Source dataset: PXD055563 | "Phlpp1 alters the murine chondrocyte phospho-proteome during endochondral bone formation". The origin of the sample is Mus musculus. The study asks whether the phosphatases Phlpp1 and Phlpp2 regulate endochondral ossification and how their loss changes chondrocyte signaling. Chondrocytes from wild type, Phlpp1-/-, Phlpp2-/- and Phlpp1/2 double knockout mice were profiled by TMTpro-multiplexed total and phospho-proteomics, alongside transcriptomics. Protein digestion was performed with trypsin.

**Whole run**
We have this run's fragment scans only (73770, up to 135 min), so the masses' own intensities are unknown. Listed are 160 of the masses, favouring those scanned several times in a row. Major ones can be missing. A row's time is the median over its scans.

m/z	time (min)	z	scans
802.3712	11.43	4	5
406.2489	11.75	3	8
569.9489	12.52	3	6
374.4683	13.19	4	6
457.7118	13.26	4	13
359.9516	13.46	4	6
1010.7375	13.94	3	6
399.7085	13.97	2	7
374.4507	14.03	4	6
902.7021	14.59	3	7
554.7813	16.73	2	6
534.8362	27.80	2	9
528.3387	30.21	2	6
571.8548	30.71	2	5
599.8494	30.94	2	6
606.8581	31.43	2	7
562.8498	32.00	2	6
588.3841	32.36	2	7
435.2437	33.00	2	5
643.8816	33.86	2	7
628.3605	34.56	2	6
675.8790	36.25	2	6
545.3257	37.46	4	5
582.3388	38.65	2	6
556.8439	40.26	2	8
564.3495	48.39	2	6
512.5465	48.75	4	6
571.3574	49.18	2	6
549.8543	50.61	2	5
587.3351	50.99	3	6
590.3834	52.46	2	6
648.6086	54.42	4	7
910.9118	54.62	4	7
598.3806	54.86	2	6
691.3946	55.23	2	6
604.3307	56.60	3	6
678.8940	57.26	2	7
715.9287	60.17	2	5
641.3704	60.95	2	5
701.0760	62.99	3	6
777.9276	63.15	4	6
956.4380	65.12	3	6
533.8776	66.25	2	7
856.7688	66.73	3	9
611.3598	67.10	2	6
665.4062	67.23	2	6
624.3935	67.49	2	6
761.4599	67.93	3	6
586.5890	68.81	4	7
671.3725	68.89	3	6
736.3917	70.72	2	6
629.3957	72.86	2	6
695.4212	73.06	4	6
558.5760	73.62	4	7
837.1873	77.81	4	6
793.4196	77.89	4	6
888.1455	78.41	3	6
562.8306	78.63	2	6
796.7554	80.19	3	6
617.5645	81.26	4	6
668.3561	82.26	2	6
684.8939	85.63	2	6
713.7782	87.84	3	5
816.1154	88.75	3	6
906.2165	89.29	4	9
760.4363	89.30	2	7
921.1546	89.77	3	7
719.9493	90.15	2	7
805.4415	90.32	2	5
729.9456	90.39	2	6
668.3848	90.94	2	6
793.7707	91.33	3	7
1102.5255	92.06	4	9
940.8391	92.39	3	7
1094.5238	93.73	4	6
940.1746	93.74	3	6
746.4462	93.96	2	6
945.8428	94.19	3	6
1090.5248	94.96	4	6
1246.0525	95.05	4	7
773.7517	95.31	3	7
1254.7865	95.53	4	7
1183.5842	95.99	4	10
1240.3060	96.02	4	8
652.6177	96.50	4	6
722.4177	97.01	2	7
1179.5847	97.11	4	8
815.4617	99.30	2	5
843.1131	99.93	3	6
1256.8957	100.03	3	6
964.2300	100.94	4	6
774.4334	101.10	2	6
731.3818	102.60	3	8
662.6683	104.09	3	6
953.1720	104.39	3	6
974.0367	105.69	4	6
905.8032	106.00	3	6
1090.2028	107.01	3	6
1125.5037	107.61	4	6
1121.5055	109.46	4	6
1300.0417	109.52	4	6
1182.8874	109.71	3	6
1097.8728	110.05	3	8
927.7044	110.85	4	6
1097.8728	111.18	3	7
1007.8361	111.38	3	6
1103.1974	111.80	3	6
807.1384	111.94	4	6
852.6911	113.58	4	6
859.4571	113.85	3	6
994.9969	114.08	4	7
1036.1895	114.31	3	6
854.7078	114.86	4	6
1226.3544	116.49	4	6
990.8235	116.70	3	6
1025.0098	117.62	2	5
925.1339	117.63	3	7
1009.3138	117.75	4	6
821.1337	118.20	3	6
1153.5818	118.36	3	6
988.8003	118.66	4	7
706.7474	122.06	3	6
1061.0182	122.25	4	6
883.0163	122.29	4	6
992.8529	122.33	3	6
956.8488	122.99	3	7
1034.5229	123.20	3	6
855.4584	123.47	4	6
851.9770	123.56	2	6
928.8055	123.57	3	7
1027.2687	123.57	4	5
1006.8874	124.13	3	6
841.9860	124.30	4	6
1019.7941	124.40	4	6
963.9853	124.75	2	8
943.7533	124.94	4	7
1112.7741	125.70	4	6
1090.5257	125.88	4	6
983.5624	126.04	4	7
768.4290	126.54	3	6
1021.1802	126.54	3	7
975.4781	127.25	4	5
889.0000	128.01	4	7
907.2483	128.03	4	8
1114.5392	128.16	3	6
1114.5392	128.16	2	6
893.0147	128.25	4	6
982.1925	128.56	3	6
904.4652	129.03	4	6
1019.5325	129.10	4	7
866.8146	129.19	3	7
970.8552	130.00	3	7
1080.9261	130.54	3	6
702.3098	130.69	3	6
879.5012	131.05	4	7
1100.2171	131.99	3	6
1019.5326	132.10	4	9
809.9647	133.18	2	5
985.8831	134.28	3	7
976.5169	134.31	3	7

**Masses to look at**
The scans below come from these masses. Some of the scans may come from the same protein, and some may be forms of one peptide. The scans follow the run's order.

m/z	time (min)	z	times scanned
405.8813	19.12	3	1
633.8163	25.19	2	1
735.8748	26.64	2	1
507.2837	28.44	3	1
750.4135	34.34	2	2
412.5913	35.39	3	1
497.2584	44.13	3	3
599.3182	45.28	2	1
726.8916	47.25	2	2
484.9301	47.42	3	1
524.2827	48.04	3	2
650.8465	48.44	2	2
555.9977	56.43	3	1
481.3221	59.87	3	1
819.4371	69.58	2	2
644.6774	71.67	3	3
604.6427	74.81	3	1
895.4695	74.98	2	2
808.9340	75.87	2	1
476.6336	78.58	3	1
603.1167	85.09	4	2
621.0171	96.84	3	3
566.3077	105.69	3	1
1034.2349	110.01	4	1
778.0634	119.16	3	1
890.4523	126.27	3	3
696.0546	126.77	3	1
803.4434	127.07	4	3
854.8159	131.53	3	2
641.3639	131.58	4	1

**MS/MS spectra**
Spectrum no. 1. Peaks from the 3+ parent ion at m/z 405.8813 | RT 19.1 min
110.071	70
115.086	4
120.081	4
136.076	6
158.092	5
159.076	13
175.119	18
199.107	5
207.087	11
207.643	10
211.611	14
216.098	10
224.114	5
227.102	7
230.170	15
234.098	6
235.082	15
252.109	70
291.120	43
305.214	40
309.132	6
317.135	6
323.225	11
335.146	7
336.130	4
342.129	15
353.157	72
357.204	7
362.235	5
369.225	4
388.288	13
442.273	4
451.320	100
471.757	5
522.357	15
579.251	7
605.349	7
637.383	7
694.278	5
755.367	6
Peptide: HNTPEDAK(+304.21)
Probability: 0.99
Annotated peaks: {"Imm-H": 110.071, "internal TP": 199.107, "internal NT": 216.098, "a_2": 224.114, "internal PE": 227.102, "b_2-H2O": 234.098, "b_2-NH3": 235.082, "b_2": 252.109, "intact tag": 305.214, "b_3-H2O": 335.146, "b_3-NH3": 336.130, "internal PED": 342.129, "b_3": 353.157, "y_1": 451.320, "y_2": 522.357, "b_5": 579.251, "y_3": 637.383, "b_6": 694.278}

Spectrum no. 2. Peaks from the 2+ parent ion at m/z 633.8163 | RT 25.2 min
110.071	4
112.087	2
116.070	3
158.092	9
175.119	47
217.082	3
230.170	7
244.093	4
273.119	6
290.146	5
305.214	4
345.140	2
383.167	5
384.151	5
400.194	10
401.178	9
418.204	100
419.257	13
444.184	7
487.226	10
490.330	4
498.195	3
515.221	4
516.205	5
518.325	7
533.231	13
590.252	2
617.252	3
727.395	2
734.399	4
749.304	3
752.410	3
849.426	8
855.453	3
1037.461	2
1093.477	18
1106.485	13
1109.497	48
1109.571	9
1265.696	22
Peptide: (+304.21)-NVDTN(+0.98)QDR
Probability: 0.99
Annotated peaks: {"Imm-R-NH3": 112.087, "y_1-NH3": 158.092, "y_1": 175.119, "internal DT": 217.082, "internal N(+0.98)Q": 244.093, "y_2-NH3": 273.119, "y_2": 290.146, "intact tag": 305.214, "internal TN(+0.98)Q": 345.140, "y_3-H2O": 400.194, "y_3-NH3": 401.178, "y_3": 418.204, "b_1": 419.257, "a_2": 490.330, "y_4-H2O": 515.221, "y_4-NH3": 516.205, "b_2": 518.325, "y_4": 533.231, "y_5-NH3": 617.252, "b_4": 734.399, "y_6": 749.304, "b_5": 849.426}

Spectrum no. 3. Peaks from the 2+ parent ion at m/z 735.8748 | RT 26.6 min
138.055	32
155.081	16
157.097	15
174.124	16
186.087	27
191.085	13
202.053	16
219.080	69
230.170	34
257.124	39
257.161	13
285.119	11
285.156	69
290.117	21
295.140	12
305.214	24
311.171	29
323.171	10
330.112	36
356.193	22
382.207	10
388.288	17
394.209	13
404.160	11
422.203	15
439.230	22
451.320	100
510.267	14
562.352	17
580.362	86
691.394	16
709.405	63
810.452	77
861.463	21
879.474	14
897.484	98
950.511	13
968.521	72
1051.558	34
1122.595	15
Peptide: VGQAM(+15.99)ASTEEK(+304.21)
Probability: 0.99
Annotated peaks: {"b_2": 157.097, "internal GQ": 186.087, "internal AM(+15.99)-CO": 191.085, "internal AM(+15.99)": 219.080, "internal GQA": 257.124, "a_3": 257.161, "b_3": 285.156, "internal AM(+15.99)A": 290.117, "intact tag": 305.214, "b_4": 356.193, "internal GQAM(+15.99)": 404.160, "b_5-CH4SO": 439.230, "y_1": 451.320, "b_6-CH4SO": 510.267, "y_2-H2O": 562.352, "y_2": 580.362, "y_3-H2O": 691.394, "y_3": 709.405, "y_4": 810.452, "y_5-H2O": 879.474, "y_5": 897.484, "y_6-H2O": 950.511, "y_6": 968.521, "y_7-CH4SO": 1051.558, "y_8-CH4SO": 1122.595}

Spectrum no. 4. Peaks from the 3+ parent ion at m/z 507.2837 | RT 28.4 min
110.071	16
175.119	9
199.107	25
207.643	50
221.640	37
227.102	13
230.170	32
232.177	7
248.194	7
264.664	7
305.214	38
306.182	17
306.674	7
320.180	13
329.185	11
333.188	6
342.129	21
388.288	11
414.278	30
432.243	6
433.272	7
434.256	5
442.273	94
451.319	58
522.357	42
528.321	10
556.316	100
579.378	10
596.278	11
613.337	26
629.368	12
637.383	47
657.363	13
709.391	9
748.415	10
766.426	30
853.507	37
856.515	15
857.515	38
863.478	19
Compared with scan 1, the neutral mass is about 304.21 Da heavier. The peaks in common include that scan's y_1, y_2 and y_3. Shifted by that mass: that scan's b_2 to 556.316, b_3 to 657.363.
Peptide: (+304.21)-HNTPEDAK(+304.21)
Probability: 0.99
Annotated peaks: {"Imm-H": 110.071, "internal TP": 199.107, "b_1++": 221.640, "internal PE": 227.102, "intact tag": 305.214, "b_3-H2O++": 320.180, "b_3++": 329.185, "internal PED": 342.129, "a_1": 414.278, "y_5++": 432.243, "b_1": 442.273, "y_1": 451.319, "y_2": 522.357, "a_2": 528.321, "b_2": 556.316, "a_3": 629.368, "y_3": 637.383, "b_3": 657.363, "y_4-H2O": 748.415, "y_4": 766.426, "y_5": 863.478}

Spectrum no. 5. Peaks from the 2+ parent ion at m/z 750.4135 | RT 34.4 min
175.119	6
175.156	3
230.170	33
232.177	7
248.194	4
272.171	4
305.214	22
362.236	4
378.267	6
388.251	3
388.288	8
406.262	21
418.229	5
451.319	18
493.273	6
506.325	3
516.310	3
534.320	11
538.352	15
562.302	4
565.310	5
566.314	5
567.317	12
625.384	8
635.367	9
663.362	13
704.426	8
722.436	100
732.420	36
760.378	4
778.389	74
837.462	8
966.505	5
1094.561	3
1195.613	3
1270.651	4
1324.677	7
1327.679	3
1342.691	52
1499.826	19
Peptide: (+304.21)-TQEDPSSK(+304.21)
Probability: 0.99
Annotated peaks: {"intact tag": 305.214, "a_1": 378.267, "b_1": 406.262, "y_1": 451.319, "a_2": 506.325, "b_2-H2O": 516.310, "b_2": 534.320, "y_2": 538.352, "y_3": 625.384, "a_3": 635.367, "b_3": 663.362, "y_4-H2O": 704.426, "y_4": 722.436, "b_4-H2O": 760.378, "b_4": 778.389, "y_5": 837.462, "y_6": 966.505, "y_7": 1094.561, "p": 1499.826}

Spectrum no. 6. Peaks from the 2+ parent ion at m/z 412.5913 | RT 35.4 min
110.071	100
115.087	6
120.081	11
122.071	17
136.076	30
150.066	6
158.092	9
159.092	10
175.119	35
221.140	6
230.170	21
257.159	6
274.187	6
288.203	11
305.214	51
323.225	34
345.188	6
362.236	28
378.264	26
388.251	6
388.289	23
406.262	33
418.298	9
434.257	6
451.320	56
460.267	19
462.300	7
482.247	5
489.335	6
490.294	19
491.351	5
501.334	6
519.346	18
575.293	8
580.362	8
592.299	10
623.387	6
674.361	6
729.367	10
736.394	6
Peptide: unassigned

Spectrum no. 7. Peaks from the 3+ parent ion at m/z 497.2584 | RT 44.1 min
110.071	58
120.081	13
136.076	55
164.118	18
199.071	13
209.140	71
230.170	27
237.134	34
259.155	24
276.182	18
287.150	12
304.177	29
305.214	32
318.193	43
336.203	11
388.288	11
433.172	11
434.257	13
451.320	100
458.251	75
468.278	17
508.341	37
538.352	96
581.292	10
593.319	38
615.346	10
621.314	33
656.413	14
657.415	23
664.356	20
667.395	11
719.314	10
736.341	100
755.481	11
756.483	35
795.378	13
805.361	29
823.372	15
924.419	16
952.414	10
Peptide: RFPGYDSESK(+304.21)
Probability: 0.99
Annotated peaks: {"Imm-F": 120.081, "Imm-Y": 136.076, "a_2": 276.182, "b_2-NH3": 287.150, "b_2": 304.177, "intact tag": 305.214, "internal PGYD": 433.172, "y_1": 451.320, "b_4": 458.251, "y_2": 538.352, "a_5": 593.319, "b_5": 621.314, "y_3": 667.395, "b_6-NH3": 719.314, "b_6": 736.341, "a_7": 795.378, "b_7-H2O": 805.361, "b_7": 823.372, "a_8": 924.419, "b_8": 952.414}

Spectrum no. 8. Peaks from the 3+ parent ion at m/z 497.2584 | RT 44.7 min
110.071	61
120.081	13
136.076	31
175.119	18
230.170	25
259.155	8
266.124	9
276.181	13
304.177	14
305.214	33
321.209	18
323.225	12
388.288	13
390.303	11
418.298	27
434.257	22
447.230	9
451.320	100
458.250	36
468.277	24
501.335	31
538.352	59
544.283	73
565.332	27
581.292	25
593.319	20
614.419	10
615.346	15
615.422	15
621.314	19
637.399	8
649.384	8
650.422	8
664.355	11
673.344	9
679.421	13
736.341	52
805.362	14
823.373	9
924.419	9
Same precursor as scan 7. Recurring here: scan 7's b_2, b_4, b_5, b_6, b_7, y_1 and y_2.
Peptide: RFPGYDSESK(+304.21)
Probability: 0.99
Annotated peaks: {"Imm-F": 120.081, "Imm-Y": 136.076, "a_2": 276.181, "b_2": 304.177, "intact tag": 305.214, "y_1": 451.320, "b_4": 458.250, "y_2": 538.352, "a_5": 593.319, "b_5": 621.314, "y_3-H2O": 649.384, "b_6": 736.341, "b_7-H2O": 805.362, "b_7": 823.373}

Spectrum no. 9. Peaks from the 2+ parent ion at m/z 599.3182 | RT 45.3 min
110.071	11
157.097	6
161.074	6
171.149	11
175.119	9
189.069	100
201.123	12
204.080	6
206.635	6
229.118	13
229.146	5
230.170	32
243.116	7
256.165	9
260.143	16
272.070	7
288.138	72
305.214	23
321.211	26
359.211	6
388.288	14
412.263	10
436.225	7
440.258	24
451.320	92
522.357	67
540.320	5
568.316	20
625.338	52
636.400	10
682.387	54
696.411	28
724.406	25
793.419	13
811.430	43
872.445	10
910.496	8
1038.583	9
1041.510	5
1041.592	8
Peptide: MGVVEC(+57.02)AK(+304.21)
Probability: 0.99
Annotated peaks: {"internal GV": 157.097, "a_2": 161.074, "b_2": 189.069, "internal VE-CO": 201.123, "internal VE": 229.118, "internal GVV": 256.165, "a_3": 260.143, "b_3": 288.138, "intact tag": 305.214, "y_1": 451.320, "y_2": 522.357, "y_3": 682.387, "y_4-H2O": 793.419, "y_4": 811.430, "y_5": 910.496}

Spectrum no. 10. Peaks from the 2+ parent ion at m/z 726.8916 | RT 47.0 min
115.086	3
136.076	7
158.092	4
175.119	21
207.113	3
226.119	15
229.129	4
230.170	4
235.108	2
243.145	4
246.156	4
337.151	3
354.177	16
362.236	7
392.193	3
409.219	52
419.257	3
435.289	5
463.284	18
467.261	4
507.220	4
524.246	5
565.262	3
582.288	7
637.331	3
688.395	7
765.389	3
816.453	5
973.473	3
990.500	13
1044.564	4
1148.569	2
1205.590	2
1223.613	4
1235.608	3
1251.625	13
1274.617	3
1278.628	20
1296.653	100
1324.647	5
Peptide: (+304.21)-GTPQQIDYAR
Probability: 0.99
Annotated peaks: {"Imm-Y": 136.076, "y_1-NH3": 158.092, "y_1": 175.119, "internal YA-CO": 207.113, "internal PQ": 226.119, "y_2-NH3": 229.129, "internal YA": 235.108, "y_2": 246.156, "internal PQQ": 354.177, "b_1": 362.236, "y_3-NH3": 392.193, "y_3": 409.219, "a_2": 435.289, "b_2": 463.284, "internal PQQI": 467.261, "y_4-NH3": 507.220, "y_4": 524.246, "internal PQQID": 582.288, "y_5": 637.331, "b_4": 688.395, "y_6": 765.389, "b_5": 816.453, "y_8-NH3": 973.473, "y_8": 990.500, "b_7": 1044.564}

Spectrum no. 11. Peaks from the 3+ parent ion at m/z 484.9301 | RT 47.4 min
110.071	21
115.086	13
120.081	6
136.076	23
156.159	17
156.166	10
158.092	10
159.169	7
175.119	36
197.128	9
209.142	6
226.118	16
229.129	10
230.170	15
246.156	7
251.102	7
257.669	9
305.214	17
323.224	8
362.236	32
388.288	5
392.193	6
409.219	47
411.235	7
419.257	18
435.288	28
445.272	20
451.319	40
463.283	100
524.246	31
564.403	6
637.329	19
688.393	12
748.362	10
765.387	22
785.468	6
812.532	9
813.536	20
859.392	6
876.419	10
Same neutral mass as scan 10, in a different charge state and at about the same time. The peaks in common include scan 10's b_2, b_4, y_1, y_2, y_3, y_4, y_5 and y_6.
Peptide: (+304.21)-GTPQQIDYAR
Probability: 0.99
Annotated peaks: {"Imm-Y": 136.076, "y_1-NH3": 158.092, "y_1": 175.119, "internal PQ": 226.118, "y_2-NH3": 229.129, "y_2": 246.156, "intact tag": 305.214, "b_1": 362.236, "y_3-NH3": 392.193, "y_3": 409.219, "a_2": 435.288, "b_2-H2O": 445.272, "b_2": 463.283, "y_4": 524.246, "y_5": 637.329, "b_4": 688.393, "y_6-NH3": 748.362, "y_6": 765.387, "y_7-NH3": 876.419}

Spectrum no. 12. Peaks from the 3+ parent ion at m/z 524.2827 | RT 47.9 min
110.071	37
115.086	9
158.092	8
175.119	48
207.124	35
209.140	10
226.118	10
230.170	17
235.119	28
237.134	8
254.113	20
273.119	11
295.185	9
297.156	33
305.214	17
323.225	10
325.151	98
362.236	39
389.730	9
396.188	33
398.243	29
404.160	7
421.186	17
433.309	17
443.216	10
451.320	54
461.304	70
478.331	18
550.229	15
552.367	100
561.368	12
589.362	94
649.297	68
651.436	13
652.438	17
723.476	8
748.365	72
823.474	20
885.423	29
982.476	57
Peptide: (+304.21)-GVQPHVVEMDR
Probability: 0.99
Annotated peaks: {"Imm-H": 110.071, "y_1-NH3": 158.092, "y_1": 175.119, "internal PH-CO": 207.124, "internal HV-CO": 209.140, "internal QP": 226.118, "internal PH": 235.119, "internal HV": 237.134, "y_2-NH3": 273.119, "intact tag": 305.214, "y_5++": 325.151, "b_1": 362.236, "y_3-NH3": 404.160, "y_3": 421.186, "a_2": 433.309, "y_7++": 443.216, "b_2": 461.304, "y_4": 550.229, "a_3": 561.368, "b_3": 589.362, "y_5": 649.297, "y_6": 748.365, "b_5": 823.474, "y_7": 885.423, "y_8": 982.476}

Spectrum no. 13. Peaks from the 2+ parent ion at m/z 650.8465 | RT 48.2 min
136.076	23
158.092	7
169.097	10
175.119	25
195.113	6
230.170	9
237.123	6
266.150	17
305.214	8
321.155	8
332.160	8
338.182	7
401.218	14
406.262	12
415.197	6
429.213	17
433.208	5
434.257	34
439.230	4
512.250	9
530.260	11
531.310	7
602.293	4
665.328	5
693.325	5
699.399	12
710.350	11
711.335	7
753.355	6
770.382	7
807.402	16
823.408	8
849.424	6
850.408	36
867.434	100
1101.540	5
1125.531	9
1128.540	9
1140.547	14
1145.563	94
Peptide: (+304.21)-EPPAYTYR
Probability: 0.99
Annotated peaks: {"Imm-Y": 136.076, "y_1-NH3": 158.092, "internal PA": 169.097, "y_1": 175.119, "internal PP": 195.113, "internal PPA": 266.150, "intact tag": 305.214, "y_2-NH3": 321.155, "internal PAY": 332.160, "y_2": 338.182, "a_1": 406.262, "internal PPAY": 429.213, "internal PAYT": 433.208, "b_1": 434.257, "y_3": 439.230, "internal PPAYT": 530.260, "b_2": 531.310, "y_4": 602.293, "internal PPAYTY": 693.325, "b_4": 699.399, "y_6-NH3": 753.355, "y_6": 770.382, "y_7-H2O": 849.424, "y_7-NH3": 850.408, "y_7": 867.434}

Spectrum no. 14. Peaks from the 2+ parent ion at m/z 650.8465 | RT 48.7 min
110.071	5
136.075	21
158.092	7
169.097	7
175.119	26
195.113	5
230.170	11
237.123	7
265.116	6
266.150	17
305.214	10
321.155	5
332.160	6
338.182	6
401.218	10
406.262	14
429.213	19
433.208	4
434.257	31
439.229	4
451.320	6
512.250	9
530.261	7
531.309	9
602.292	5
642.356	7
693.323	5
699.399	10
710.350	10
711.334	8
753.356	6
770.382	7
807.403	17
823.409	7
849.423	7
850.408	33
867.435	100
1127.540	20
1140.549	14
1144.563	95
The same precursor as scan 13. The peaks in common include that scan's b_2, b_4, y_1, y_2, y_3, y_4, y_6 and y_7.
Peptide: (+304.21)-EPPAYTYR
Probability: 0.99
Annotated peaks: {"Imm-Y": 136.075, "y_1-NH3": 158.092, "internal PA": 169.097, "y_1": 175.119, "internal PP": 195.113, "internal YT-CO": 237.123, "internal YT": 265.116, "internal PPA": 266.150, "intact tag": 305.214, "y_2-NH3": 321.155, "internal PAY": 332.160, "y_2": 338.182, "a_1": 406.262, "internal PPAY": 429.213, "internal PAYT": 433.208, "b_1": 434.257, "y_3": 439.229, "internal PPAYT": 530.261, "b_2": 531.309, "y_4": 602.292, "internal PPAYTY": 693.323, "b_4": 699.399, "y_6-NH3": 753.356, "y_6": 770.382, "y_7-H2O": 849.423, "y_7-NH3": 850.408, "y_7": 867.435}

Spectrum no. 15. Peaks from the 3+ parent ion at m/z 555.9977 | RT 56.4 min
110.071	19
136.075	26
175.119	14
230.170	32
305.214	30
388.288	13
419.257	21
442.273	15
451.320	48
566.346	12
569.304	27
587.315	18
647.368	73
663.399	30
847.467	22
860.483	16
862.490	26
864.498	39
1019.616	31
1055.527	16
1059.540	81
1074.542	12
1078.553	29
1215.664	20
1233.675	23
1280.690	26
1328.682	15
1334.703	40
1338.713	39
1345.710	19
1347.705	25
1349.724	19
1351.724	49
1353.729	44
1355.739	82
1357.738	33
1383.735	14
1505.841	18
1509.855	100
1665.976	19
Peptide: (+304.21)-NLDISRPDK(+304.21)
Probability: 0.99
Annotated peaks: {"intact tag": 305.214, "b_1": 419.257, "y_1": 451.320, "y_2": 566.346, "b_3": 647.368, "y_3": 663.399, "y_6": 1019.616, "b_8": 1215.664, "p": 1665.976}

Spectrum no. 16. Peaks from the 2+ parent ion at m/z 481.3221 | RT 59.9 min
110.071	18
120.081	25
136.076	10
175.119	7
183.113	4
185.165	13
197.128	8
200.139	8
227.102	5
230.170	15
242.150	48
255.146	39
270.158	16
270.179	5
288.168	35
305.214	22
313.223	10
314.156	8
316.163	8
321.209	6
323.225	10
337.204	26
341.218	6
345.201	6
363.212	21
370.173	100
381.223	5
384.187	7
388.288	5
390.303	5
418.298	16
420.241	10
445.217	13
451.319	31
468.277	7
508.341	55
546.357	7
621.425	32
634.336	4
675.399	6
Peptide: AGLVIGK(+304.21)
Probability: 0.95
Annotated peaks: {"b_3": 242.150, "internal GLV": 270.179, "intact tag": 305.214, "a_4": 313.223, "b_4": 341.218, "y_1": 451.319, "y_2": 508.341, "y_3": 621.425}

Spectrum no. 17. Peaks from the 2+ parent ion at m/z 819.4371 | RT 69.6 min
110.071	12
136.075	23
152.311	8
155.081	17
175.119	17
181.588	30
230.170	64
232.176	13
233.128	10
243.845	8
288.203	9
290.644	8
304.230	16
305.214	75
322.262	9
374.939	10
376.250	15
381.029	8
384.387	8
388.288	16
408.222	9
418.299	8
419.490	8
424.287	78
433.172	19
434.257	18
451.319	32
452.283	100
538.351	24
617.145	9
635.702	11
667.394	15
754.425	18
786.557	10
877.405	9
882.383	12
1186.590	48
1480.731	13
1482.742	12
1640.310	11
Compared with scan 7, the neutral mass is about 148.11 Da heavier. The peaks in common include scan 7's y_1, y_2 and y_3. Shifted by that mass: that scan's b_2 to 452.283 (b_1 here).
Peptide: (+304.21)-FPGYDSESK(+304.21)
Probability: 0.99
Annotated peaks: {"Imm-Y": 136.075, "internal PG": 155.081, "intact tag": 305.214, "a_1": 424.287, "internal PGYD": 433.172, "y_1": 451.319, "b_1": 452.283, "y_2": 538.351, "y_3": 667.394, "y_4": 754.425, "y_8": 1186.590}

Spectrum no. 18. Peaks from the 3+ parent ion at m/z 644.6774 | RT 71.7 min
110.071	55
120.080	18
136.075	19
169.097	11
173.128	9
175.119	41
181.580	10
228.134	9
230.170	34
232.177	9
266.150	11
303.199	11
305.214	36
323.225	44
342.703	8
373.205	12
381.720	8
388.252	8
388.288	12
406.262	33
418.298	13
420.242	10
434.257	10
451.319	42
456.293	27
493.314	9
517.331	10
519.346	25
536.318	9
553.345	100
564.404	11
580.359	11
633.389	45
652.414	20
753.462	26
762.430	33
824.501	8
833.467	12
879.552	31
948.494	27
Peptide: (+304.21)-TLNEADC(+57.02)ATVPPAIR
Probability: 0.99
Annotated peaks: {"internal PA": 169.097, "y_1": 175.119, "internal LN": 228.134, "internal PPA": 266.150, "intact tag": 305.214, "b_1": 406.262, "y_4": 456.293, "b_2": 519.346, "y_5-NH3": 536.318, "y_5": 553.345, "b_3": 633.389, "y_6": 652.414, "y_7": 753.462, "b_4": 762.430, "y_8": 824.501, "b_5": 833.467, "b_6": 948.494}

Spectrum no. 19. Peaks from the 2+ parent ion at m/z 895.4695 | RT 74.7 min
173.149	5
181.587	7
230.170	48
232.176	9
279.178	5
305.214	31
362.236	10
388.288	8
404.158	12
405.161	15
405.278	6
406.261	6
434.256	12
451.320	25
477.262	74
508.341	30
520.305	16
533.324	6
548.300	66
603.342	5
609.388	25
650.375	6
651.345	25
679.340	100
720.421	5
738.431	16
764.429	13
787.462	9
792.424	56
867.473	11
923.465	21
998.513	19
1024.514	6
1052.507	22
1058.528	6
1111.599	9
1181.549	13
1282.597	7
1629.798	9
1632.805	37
Peptide: (+304.21)-GDAMIMEETGK(+304.21)
Probability: 0.99
Annotated peaks: {"intact tag": 305.214, "b_1": 362.236, "y_1": 451.320, "b_2": 477.262, "y_2": 508.341, "a_3": 520.305, "b_3": 548.300, "y_3": 609.388, "a_4": 651.345, "b_4": 679.340, "y_4-H2O": 720.421, "y_4": 738.431, "a_5": 764.429, "b_5": 792.424, "y_5": 867.473, "b_6": 923.465, "y_6": 998.513, "a_7": 1024.514, "b_7": 1052.507, "y_7": 1111.599, "b_8": 1181.549, "b_9": 1282.597}

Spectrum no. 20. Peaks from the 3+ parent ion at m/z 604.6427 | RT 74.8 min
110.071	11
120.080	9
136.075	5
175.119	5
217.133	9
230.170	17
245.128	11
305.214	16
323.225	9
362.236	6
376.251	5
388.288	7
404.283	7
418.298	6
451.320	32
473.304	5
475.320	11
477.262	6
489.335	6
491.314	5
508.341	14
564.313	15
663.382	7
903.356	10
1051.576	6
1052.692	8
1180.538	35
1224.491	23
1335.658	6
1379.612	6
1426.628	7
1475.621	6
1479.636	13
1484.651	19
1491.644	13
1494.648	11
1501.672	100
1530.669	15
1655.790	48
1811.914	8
Peptide: (+304.21)-GDAMIMEETGK(+304.21) and a sodium ion in place of a proton (+21.982 Da), position not fixed by the fragments
Probability: 0.40
Not ruled out: other, probability 0.60
Annotated peaks: {"intact tag": 305.214, "b_1": 362.236, "y_1": 451.320, "b_2": 477.262, "y_2-NH3": 491.314, "y_2": 508.341, "y_9": 1335.658, "p": 1811.914}

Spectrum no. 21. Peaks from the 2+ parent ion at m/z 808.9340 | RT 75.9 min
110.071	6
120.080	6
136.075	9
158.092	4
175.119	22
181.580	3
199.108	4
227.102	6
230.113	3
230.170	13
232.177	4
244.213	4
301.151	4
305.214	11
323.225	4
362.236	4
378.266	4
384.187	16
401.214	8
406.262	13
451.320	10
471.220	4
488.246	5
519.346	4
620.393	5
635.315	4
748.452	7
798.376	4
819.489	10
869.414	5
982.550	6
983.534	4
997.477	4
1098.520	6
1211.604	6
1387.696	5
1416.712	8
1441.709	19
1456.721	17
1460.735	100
Peptide: (+304.21)-TLTQAYFSPER
Probability: 0.99
Annotated peaks: {"Imm-F": 120.080, "Imm-Y": 136.075, "y_1-NH3": 158.092, "y_1": 175.119, "internal PE-CO": 199.108, "internal PE": 227.102, "internal TQ": 230.113, "internal TQA": 301.151, "intact tag": 305.214, "a_1": 378.266, "y_3-NH3": 384.187, "y_3": 401.214, "b_1": 406.262, "y_4-NH3": 471.220, "y_4": 488.246, "b_2": 519.346, "b_3": 620.393, "y_5": 635.315, "b_4": 748.452, "y_6": 798.376, "b_5": 819.489, "y_7": 869.414, "b_6": 982.550, "y_8": 997.477, "y_9": 1098.520, "y_10": 1211.604}

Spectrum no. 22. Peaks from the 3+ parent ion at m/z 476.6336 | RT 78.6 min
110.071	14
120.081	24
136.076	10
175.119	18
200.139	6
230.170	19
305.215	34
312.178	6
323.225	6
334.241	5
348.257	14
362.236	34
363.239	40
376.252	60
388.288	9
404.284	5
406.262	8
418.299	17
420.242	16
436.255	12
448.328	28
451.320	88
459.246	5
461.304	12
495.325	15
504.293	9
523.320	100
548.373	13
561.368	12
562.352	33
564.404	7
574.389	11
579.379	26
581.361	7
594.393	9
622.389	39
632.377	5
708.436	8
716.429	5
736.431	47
Peptide: (+304.21)-AFVNIQK(+304.21)
Probability: 0.99
Annotated peaks: {"Imm-F": 120.081, "intact tag": 305.215, "a_1": 348.257, "b_1": 376.252, "y_1": 451.320, "a_2": 495.325, "b_2": 523.320, "y_2-H2O": 561.368, "y_2-NH3": 562.352, "y_2": 579.379, "a_3": 594.393, "b_3": 622.389, "a_4": 708.436, "b_4": 736.431}

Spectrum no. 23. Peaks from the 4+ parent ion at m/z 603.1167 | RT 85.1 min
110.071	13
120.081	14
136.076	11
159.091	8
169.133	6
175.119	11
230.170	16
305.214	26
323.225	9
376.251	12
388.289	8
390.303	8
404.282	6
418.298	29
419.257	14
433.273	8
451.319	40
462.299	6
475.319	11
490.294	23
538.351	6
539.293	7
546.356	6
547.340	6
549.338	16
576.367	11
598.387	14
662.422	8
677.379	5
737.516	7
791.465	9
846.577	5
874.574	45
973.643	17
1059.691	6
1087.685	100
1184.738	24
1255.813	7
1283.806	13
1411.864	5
Peptide: (+304.21)-K(+304.21)HVNPVQALSEFK(+304.21)
Probability: 0.99
Annotated peaks: {"Imm-H": 110.071, "Imm-F": 120.081, "intact tag": 305.214, "y_1": 451.319, "y_2": 598.387, "b_1": 737.516, "a_2": 846.577, "b_2": 874.574, "b_3": 973.643, "a_4": 1059.691, "b_4": 1087.685, "b_5": 1184.738, "a_6": 1255.813, "b_6": 1283.806, "b_7": 1411.864}

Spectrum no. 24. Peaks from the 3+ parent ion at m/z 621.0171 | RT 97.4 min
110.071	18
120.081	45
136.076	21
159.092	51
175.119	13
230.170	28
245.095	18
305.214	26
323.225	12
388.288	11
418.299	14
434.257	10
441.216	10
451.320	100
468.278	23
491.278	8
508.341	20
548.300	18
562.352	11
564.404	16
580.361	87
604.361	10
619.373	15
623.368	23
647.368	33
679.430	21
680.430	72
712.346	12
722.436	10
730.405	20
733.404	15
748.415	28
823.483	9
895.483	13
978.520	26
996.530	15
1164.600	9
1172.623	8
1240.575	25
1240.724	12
Peptide: (+304.21)-EGGVTFTWVEK(+304.21)
Probability: 0.99
Annotated peaks: {"Imm-F": 120.081, "Imm-W": 159.092, "intact tag": 305.214, "b_1": 434.257, "y_1": 451.320, "b_2": 491.278, "b_3": 548.300, "y_2-H2O": 562.352, "y_2": 580.361, "a_4": 619.373, "b_4": 647.368, "y_3": 679.430, "b_5-H2O": 730.405, "b_5": 748.415, "b_6": 895.483, "b_7-H2O": 978.520, "b_7": 996.530, "b_8-H2O": 1164.600}

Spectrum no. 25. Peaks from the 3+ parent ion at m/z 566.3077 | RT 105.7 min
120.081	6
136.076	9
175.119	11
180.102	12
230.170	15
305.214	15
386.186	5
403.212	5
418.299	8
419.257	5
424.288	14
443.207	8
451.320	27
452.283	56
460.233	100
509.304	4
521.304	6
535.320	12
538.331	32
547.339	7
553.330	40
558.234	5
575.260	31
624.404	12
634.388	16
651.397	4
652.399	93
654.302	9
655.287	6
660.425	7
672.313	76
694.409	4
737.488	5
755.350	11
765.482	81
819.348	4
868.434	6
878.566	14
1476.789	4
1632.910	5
Peptide: (+304.21)-FTVLLM(+15.99)PN(+0.98)GPMR
Probability: 0.99
Annotated peaks: {"Imm-F": 120.081, "y_1": 175.119, "intact tag": 305.214, "y_3-NH3": 386.186, "y_3": 403.212, "a_1": 424.288, "y_4-NH3": 443.207, "b_1": 452.283, "y_4": 460.233, "b_2-H2O": 535.320, "b_2": 553.330, "y_5-NH3": 558.234, "y_5": 575.260, "a_3": 624.404, "b_3-H2O": 634.388, "b_3": 652.399, "y_6-NH3": 655.287, "y_6": 672.313, "a_4": 737.488, "y_7-CH4SO": 755.350, "b_4": 765.482, "y_7": 819.348, "y_8-CH4SO": 868.434, "b_5": 878.566}

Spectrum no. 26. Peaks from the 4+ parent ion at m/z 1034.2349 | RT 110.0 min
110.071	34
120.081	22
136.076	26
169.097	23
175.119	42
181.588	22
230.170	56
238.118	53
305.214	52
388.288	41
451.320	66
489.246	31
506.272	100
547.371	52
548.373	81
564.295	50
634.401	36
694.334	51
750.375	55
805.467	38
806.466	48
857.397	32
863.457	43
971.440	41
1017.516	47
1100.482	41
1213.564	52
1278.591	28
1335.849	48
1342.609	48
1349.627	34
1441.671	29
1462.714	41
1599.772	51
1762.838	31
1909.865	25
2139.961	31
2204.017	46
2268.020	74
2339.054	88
Peptide: (+304.21)-GSDWLGDQDAIHYM(+15.99)TEQAPASVVELENYGMPFSR
Probability: 0.99
Annotated peaks: {"Imm-H": 110.071, "Imm-F": 120.081, "Imm-Y": 136.076, "internal AP": 169.097, "y_1": 175.119, "intact tag": 305.214, "y_4-NH3": 489.246, "y_4": 506.272, "b_3": 564.295, "y_6": 694.334, "b_4": 750.375, "y_7": 857.397, "b_5": 863.457, "y_8": 971.440, "y_9": 1100.482, "y_10": 1213.564, "b_9": 1278.591, "y_11": 1342.609, "b_10": 1349.627, "y_12": 1441.671, "b_11": 1462.714, "b_12": 1599.772, "b_13": 1762.838, "b_14": 1909.865, "b_16": 2139.961, "b_17-CH4SO": 2204.017, "b_17": 2268.020, "b_18": 2339.054}

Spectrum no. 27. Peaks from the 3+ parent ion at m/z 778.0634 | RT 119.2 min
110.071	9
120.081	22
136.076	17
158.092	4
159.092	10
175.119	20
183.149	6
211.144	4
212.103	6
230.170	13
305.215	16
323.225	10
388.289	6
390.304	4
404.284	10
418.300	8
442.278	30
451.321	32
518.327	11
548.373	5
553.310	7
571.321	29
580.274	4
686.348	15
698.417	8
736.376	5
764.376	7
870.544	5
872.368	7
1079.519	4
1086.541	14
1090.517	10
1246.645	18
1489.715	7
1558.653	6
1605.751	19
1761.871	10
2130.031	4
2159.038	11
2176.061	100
Peptide: no confident match

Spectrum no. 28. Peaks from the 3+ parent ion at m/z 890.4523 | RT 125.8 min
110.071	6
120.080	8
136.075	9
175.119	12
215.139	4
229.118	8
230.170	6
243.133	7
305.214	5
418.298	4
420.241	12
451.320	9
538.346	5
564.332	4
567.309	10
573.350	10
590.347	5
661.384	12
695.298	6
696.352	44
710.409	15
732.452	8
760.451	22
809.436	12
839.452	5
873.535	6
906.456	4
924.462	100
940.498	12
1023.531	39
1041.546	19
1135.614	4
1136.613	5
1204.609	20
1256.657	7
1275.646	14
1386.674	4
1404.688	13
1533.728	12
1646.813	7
Peptide: (+304.21)-DFELDVLEEAYTTEHWLVR
Probability: 0.99
Annotated peaks: {"Imm-H": 110.071, "Imm-F": 120.080, "Imm-Y": 136.075, "y_1": 175.119, "internal EL-CO": 215.139, "internal LD": 229.118, "internal EL": 243.133, "intact tag": 305.214, "b_1": 420.241, "b_2": 567.309, "y_4": 573.350, "b_3": 696.352, "y_5": 710.409, "b_4": 809.436, "y_6": 839.452, "b_5-H2O": 906.456, "b_5": 924.462, "y_7": 940.498, "b_6": 1023.531, "y_8": 1041.546, "b_7": 1136.613, "y_9": 1204.609, "y_10": 1275.646, "y_11-H2O": 1386.674, "y_11": 1404.688, "y_12": 1533.728, "y_13": 1646.813}
Another precursor seems to contribute: (+304.21)-LGDAVILGAGQLFQAQQDLLHR, charge 3, m/z 889.84; its peaks: y_4 538.346, b_3 590.347, b_4 661.384, b_5 760.451, b_6 873.535

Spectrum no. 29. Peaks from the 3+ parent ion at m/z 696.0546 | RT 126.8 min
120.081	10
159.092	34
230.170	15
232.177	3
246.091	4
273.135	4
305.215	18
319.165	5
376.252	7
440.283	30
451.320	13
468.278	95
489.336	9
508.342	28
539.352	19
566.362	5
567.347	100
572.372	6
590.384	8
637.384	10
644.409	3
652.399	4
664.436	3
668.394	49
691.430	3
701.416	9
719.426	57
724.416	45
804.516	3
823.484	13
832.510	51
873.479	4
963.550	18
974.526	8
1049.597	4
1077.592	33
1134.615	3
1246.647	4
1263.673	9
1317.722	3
Peptide: (+304.21)-ALTELMNWVSEGK(+304.21)
Probability: 0.99
Annotated peaks: {"Imm-W": 159.092, "internal MN": 246.091, "intact tag": 305.215, "b_1": 376.252, "y_1": 451.320, "b_2": 489.336, "y_2": 508.342, "b_3-H2O": 572.372, "b_3": 590.384, "y_3": 637.384, "a_4": 691.430, "b_4-H2O": 701.416, "b_4": 719.426, "y_4": 724.416, "a_5": 804.516, "y_5": 823.484, "b_5": 832.510, "b_6": 963.550, "a_7": 1049.597, "b_7": 1077.592, "b_8-NH3": 1246.647, "b_8": 1263.673}

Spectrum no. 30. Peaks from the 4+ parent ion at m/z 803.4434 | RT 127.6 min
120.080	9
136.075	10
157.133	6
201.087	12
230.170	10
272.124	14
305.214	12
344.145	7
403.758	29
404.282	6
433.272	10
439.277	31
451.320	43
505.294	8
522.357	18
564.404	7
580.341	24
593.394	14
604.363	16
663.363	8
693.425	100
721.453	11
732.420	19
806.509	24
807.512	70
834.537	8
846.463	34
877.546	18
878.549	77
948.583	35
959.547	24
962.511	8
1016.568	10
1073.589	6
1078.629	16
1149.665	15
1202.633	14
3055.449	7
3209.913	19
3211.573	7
Peptide: (+304.21)-AEVQNLGGELVVSGVDSAM(+15.99)SLIQAAK(+304.21)
Probability: 0.99
Annotated peaks: {"internal GVD": 272.124, "intact tag": 305.214, "y_1": 451.320, "b_2": 505.294, "y_2": 522.357, "y_3": 593.394, "b_3": 604.363, "y_4": 721.453, "b_4": 732.420, "y_5": 834.537, "b_5": 846.463, "b_6": 959.547, "b_7": 1016.568, "b_8": 1073.589, "b_9": 1202.633}

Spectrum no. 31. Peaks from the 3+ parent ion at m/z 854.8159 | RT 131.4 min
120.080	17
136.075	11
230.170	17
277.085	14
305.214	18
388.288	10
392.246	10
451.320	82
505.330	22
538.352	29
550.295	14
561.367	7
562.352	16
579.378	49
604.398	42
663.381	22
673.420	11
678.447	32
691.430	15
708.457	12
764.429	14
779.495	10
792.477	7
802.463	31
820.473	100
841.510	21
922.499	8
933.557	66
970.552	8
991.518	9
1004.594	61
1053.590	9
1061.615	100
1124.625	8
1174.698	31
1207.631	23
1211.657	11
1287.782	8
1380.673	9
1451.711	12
Peptide: (+304.21)-SIVSELAGLLSAM(+15.99)EYVQK(+304.21)
Probability: 0.99
Annotated peaks: {"Imm-Y": 136.075, "internal M(+15.99)E": 277.085, "intact tag": 305.214, "b_1": 392.246, "y_1": 451.320, "b_2": 505.330, "y_6-H2O++": 550.295, "y_2-H2O": 561.367, "y_2-NH3": 562.352, "y_2": 579.378, "b_3": 604.398, "b_4-H2O": 673.420, "y_3": 678.447, "b_4": 691.430, "a_5": 792.477, "b_5-H2O": 802.463, "b_5": 820.473, "y_4": 841.510, "b_6": 933.557, "y_5": 970.552, "b_7": 1004.594, "y_6-CH4SO": 1053.590, "b_8": 1061.615, "y_7-CH4SO": 1124.625, "b_9": 1174.698, "y_8-CH4SO": 1211.657, "b_10": 1287.782}

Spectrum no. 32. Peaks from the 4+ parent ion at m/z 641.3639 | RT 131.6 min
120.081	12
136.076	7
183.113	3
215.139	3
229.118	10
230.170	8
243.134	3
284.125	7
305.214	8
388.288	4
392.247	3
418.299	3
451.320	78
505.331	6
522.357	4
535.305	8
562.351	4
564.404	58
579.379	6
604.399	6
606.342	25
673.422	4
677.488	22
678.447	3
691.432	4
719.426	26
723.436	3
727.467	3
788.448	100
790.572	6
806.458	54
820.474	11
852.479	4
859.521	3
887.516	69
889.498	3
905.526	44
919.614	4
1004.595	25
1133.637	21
The same neutral mass as scan 31, at another charge and at about the same time. Recurring here: scan 31's b_2, b_3, b_4, b_5, b_7, y_1, y_2 and y_3.
Peptide: (+304.21)-SIVSELAGLLSAM(+15.99)EYVQK(+304.21)
Probability: 0.99
Annotated peaks: {"Imm-Y": 136.076, "intact tag": 305.214, "b_1": 392.247, "y_1": 451.320, "b_2": 505.331, "y_2-NH3": 562.351, "y_2": 579.379, "b_3": 604.399, "b_4-H2O": 673.422, "y_3": 678.447, "b_4": 691.432, "b_5": 820.474, "b_7": 1004.595}

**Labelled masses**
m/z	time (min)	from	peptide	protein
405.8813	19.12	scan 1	HNTPEDAK(+304.21)	Stt3a
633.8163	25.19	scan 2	(+304.21)-NVDTN(+0.98)QDR	Nucb1
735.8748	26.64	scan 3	VGQAM(+15.99)ASTEEK(+304.21)	Stt3a
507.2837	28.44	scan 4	(+304.21)-HNTPEDAK(+304.21)	Stt3a
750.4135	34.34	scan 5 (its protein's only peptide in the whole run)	(+304.21)-TQEDPSSK(+304.21)	Slc35c1 (rests on one peptide)
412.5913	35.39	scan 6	unassigned	-
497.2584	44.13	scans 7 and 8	RFPGYDSESK(+304.21)	Rpl5
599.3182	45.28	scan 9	MGVVEC(+57.02)AK(+304.21)	Pa2g4
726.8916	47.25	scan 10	(+304.21)-GTPQQIDYAR	Fubp1
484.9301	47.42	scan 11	(+304.21)-GTPQQIDYAR	Fubp1
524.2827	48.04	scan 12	(+304.21)-GVQPHVVEMDR	Nebl
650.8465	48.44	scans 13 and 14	(+304.21)-EPPAYTYR	P3h3
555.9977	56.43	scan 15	(+304.21)-NLDISRPDK(+304.21)	Stt3a
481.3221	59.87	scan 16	AGLVIGK(+304.21)	Fubp1 (or a close relative)
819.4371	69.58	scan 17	(+304.21)-FPGYDSESK(+304.21)	Rpl5
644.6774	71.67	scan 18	(+304.21)-TLNEADC(+57.02)ATVPPAIR	Sdha
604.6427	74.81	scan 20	(+304.21)-GDAMIMEETGK(+304.21) and a sodium ion in place of a proton (+21.982 Da), position not fixed by the fragments (only a guess)	Pa2g4, if the peptide is right
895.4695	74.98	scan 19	(+304.21)-GDAMIMEETGK(+304.21)	Pa2g4
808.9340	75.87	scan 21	(+304.21)-TLTQAYFSPER	P3h3
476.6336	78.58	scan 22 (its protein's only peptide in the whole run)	(+304.21)-AFVNIQK(+304.21)	Rbis (rests on one peptide)
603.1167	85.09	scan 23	(+304.21)-K(+304.21)HVNPVQALSEFK(+304.21)	Ctnna1
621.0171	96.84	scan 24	(+304.21)-EGGVTFTWVEK(+304.21)	Stat3
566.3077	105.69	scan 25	(+304.21)-FTVLLM(+15.99)PN(+0.98)GPMR	Pa2g4
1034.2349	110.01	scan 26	(+304.21)-GSDWLGDQDAIHYM(+15.99)TEQAPASVVELENYGMPFSR	Sdha
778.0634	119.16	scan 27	unassigned	-
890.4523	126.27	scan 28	(+304.21)-DFELDVLEEAYTTEHWLVR	Stt3a
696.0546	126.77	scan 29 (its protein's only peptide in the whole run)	(+304.21)-ALTELMNWVSEGK(+304.21)	Ptgr1 (rests on one peptide)
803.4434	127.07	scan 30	(+304.21)-AEVQNLGGELVVSGVDSAM(+15.99)SLIQAAK(+304.21)	Ctnna1
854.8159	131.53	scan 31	(+304.21)-SIVSELAGLLSAM(+15.99)EYVQK(+304.21)	Stat3
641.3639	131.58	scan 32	(+304.21)-SIVSELAGLLSAM(+15.99)EYVQK(+304.21)	Stat3

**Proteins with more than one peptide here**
- Scans 1, 3, 4, 15 and 28: 4 peptides of Dolichyl-diphosphooligosaccharide--protein glycosyltransferase subunit STT3A (Stt3a, P46978). These scans cover residues 432-440, 514-521, 555-565 and 672-690 of its 705 residues.
- Scans 7, 8 and 17: 2 peptides of Large ribosomal subunit protein uL18 (Rpl5, P47962). These scans cover residues 179-188 of its 297 residues.
- Scans 9, 19 and 25: 3 peptides of Proliferation-associated protein 2G4 (Pa2g4, P50580). These scans cover residues 52-62, 291-298 and 321-332 of its 394 residues. Scan 20 may belong here too.
- Scans 10, 11 and 16: 2 peptides of Far upstream element-binding protein 1 (Fubp1, Q91WJ8). These scans cover residues 193-199 and 427-436 of its 651 residues. 1 of the peptides could also come from a close relative.
- Scans 13, 14 and 21: 2 peptides of Prolyl 3-hydroxylase 3 (P3h3, Q8CG70). These scans cover residues 540-550 and 596-603 of its 732 residues.
- Scans 18 and 26: 2 peptides of Succinate dehydrogenase [ubiquinone] flavoprotein subunit, mitochondrial (Sdha, Q8K2B3). These scans cover residues 129-162 and 648-662 of its 664 residues.
- Scans 23 and 30: 2 peptides of Catenin alpha-1 (Ctnna1, P26231). These scans cover residues 798-823 and 889-901 of its 906 residues.
- Scans 24, 31 and 32: 2 peptides of Signal transducer and activator of transcription 3 (Stat3, P42227). These scans cover residues 216-233 and 616-626 of its 770 residues.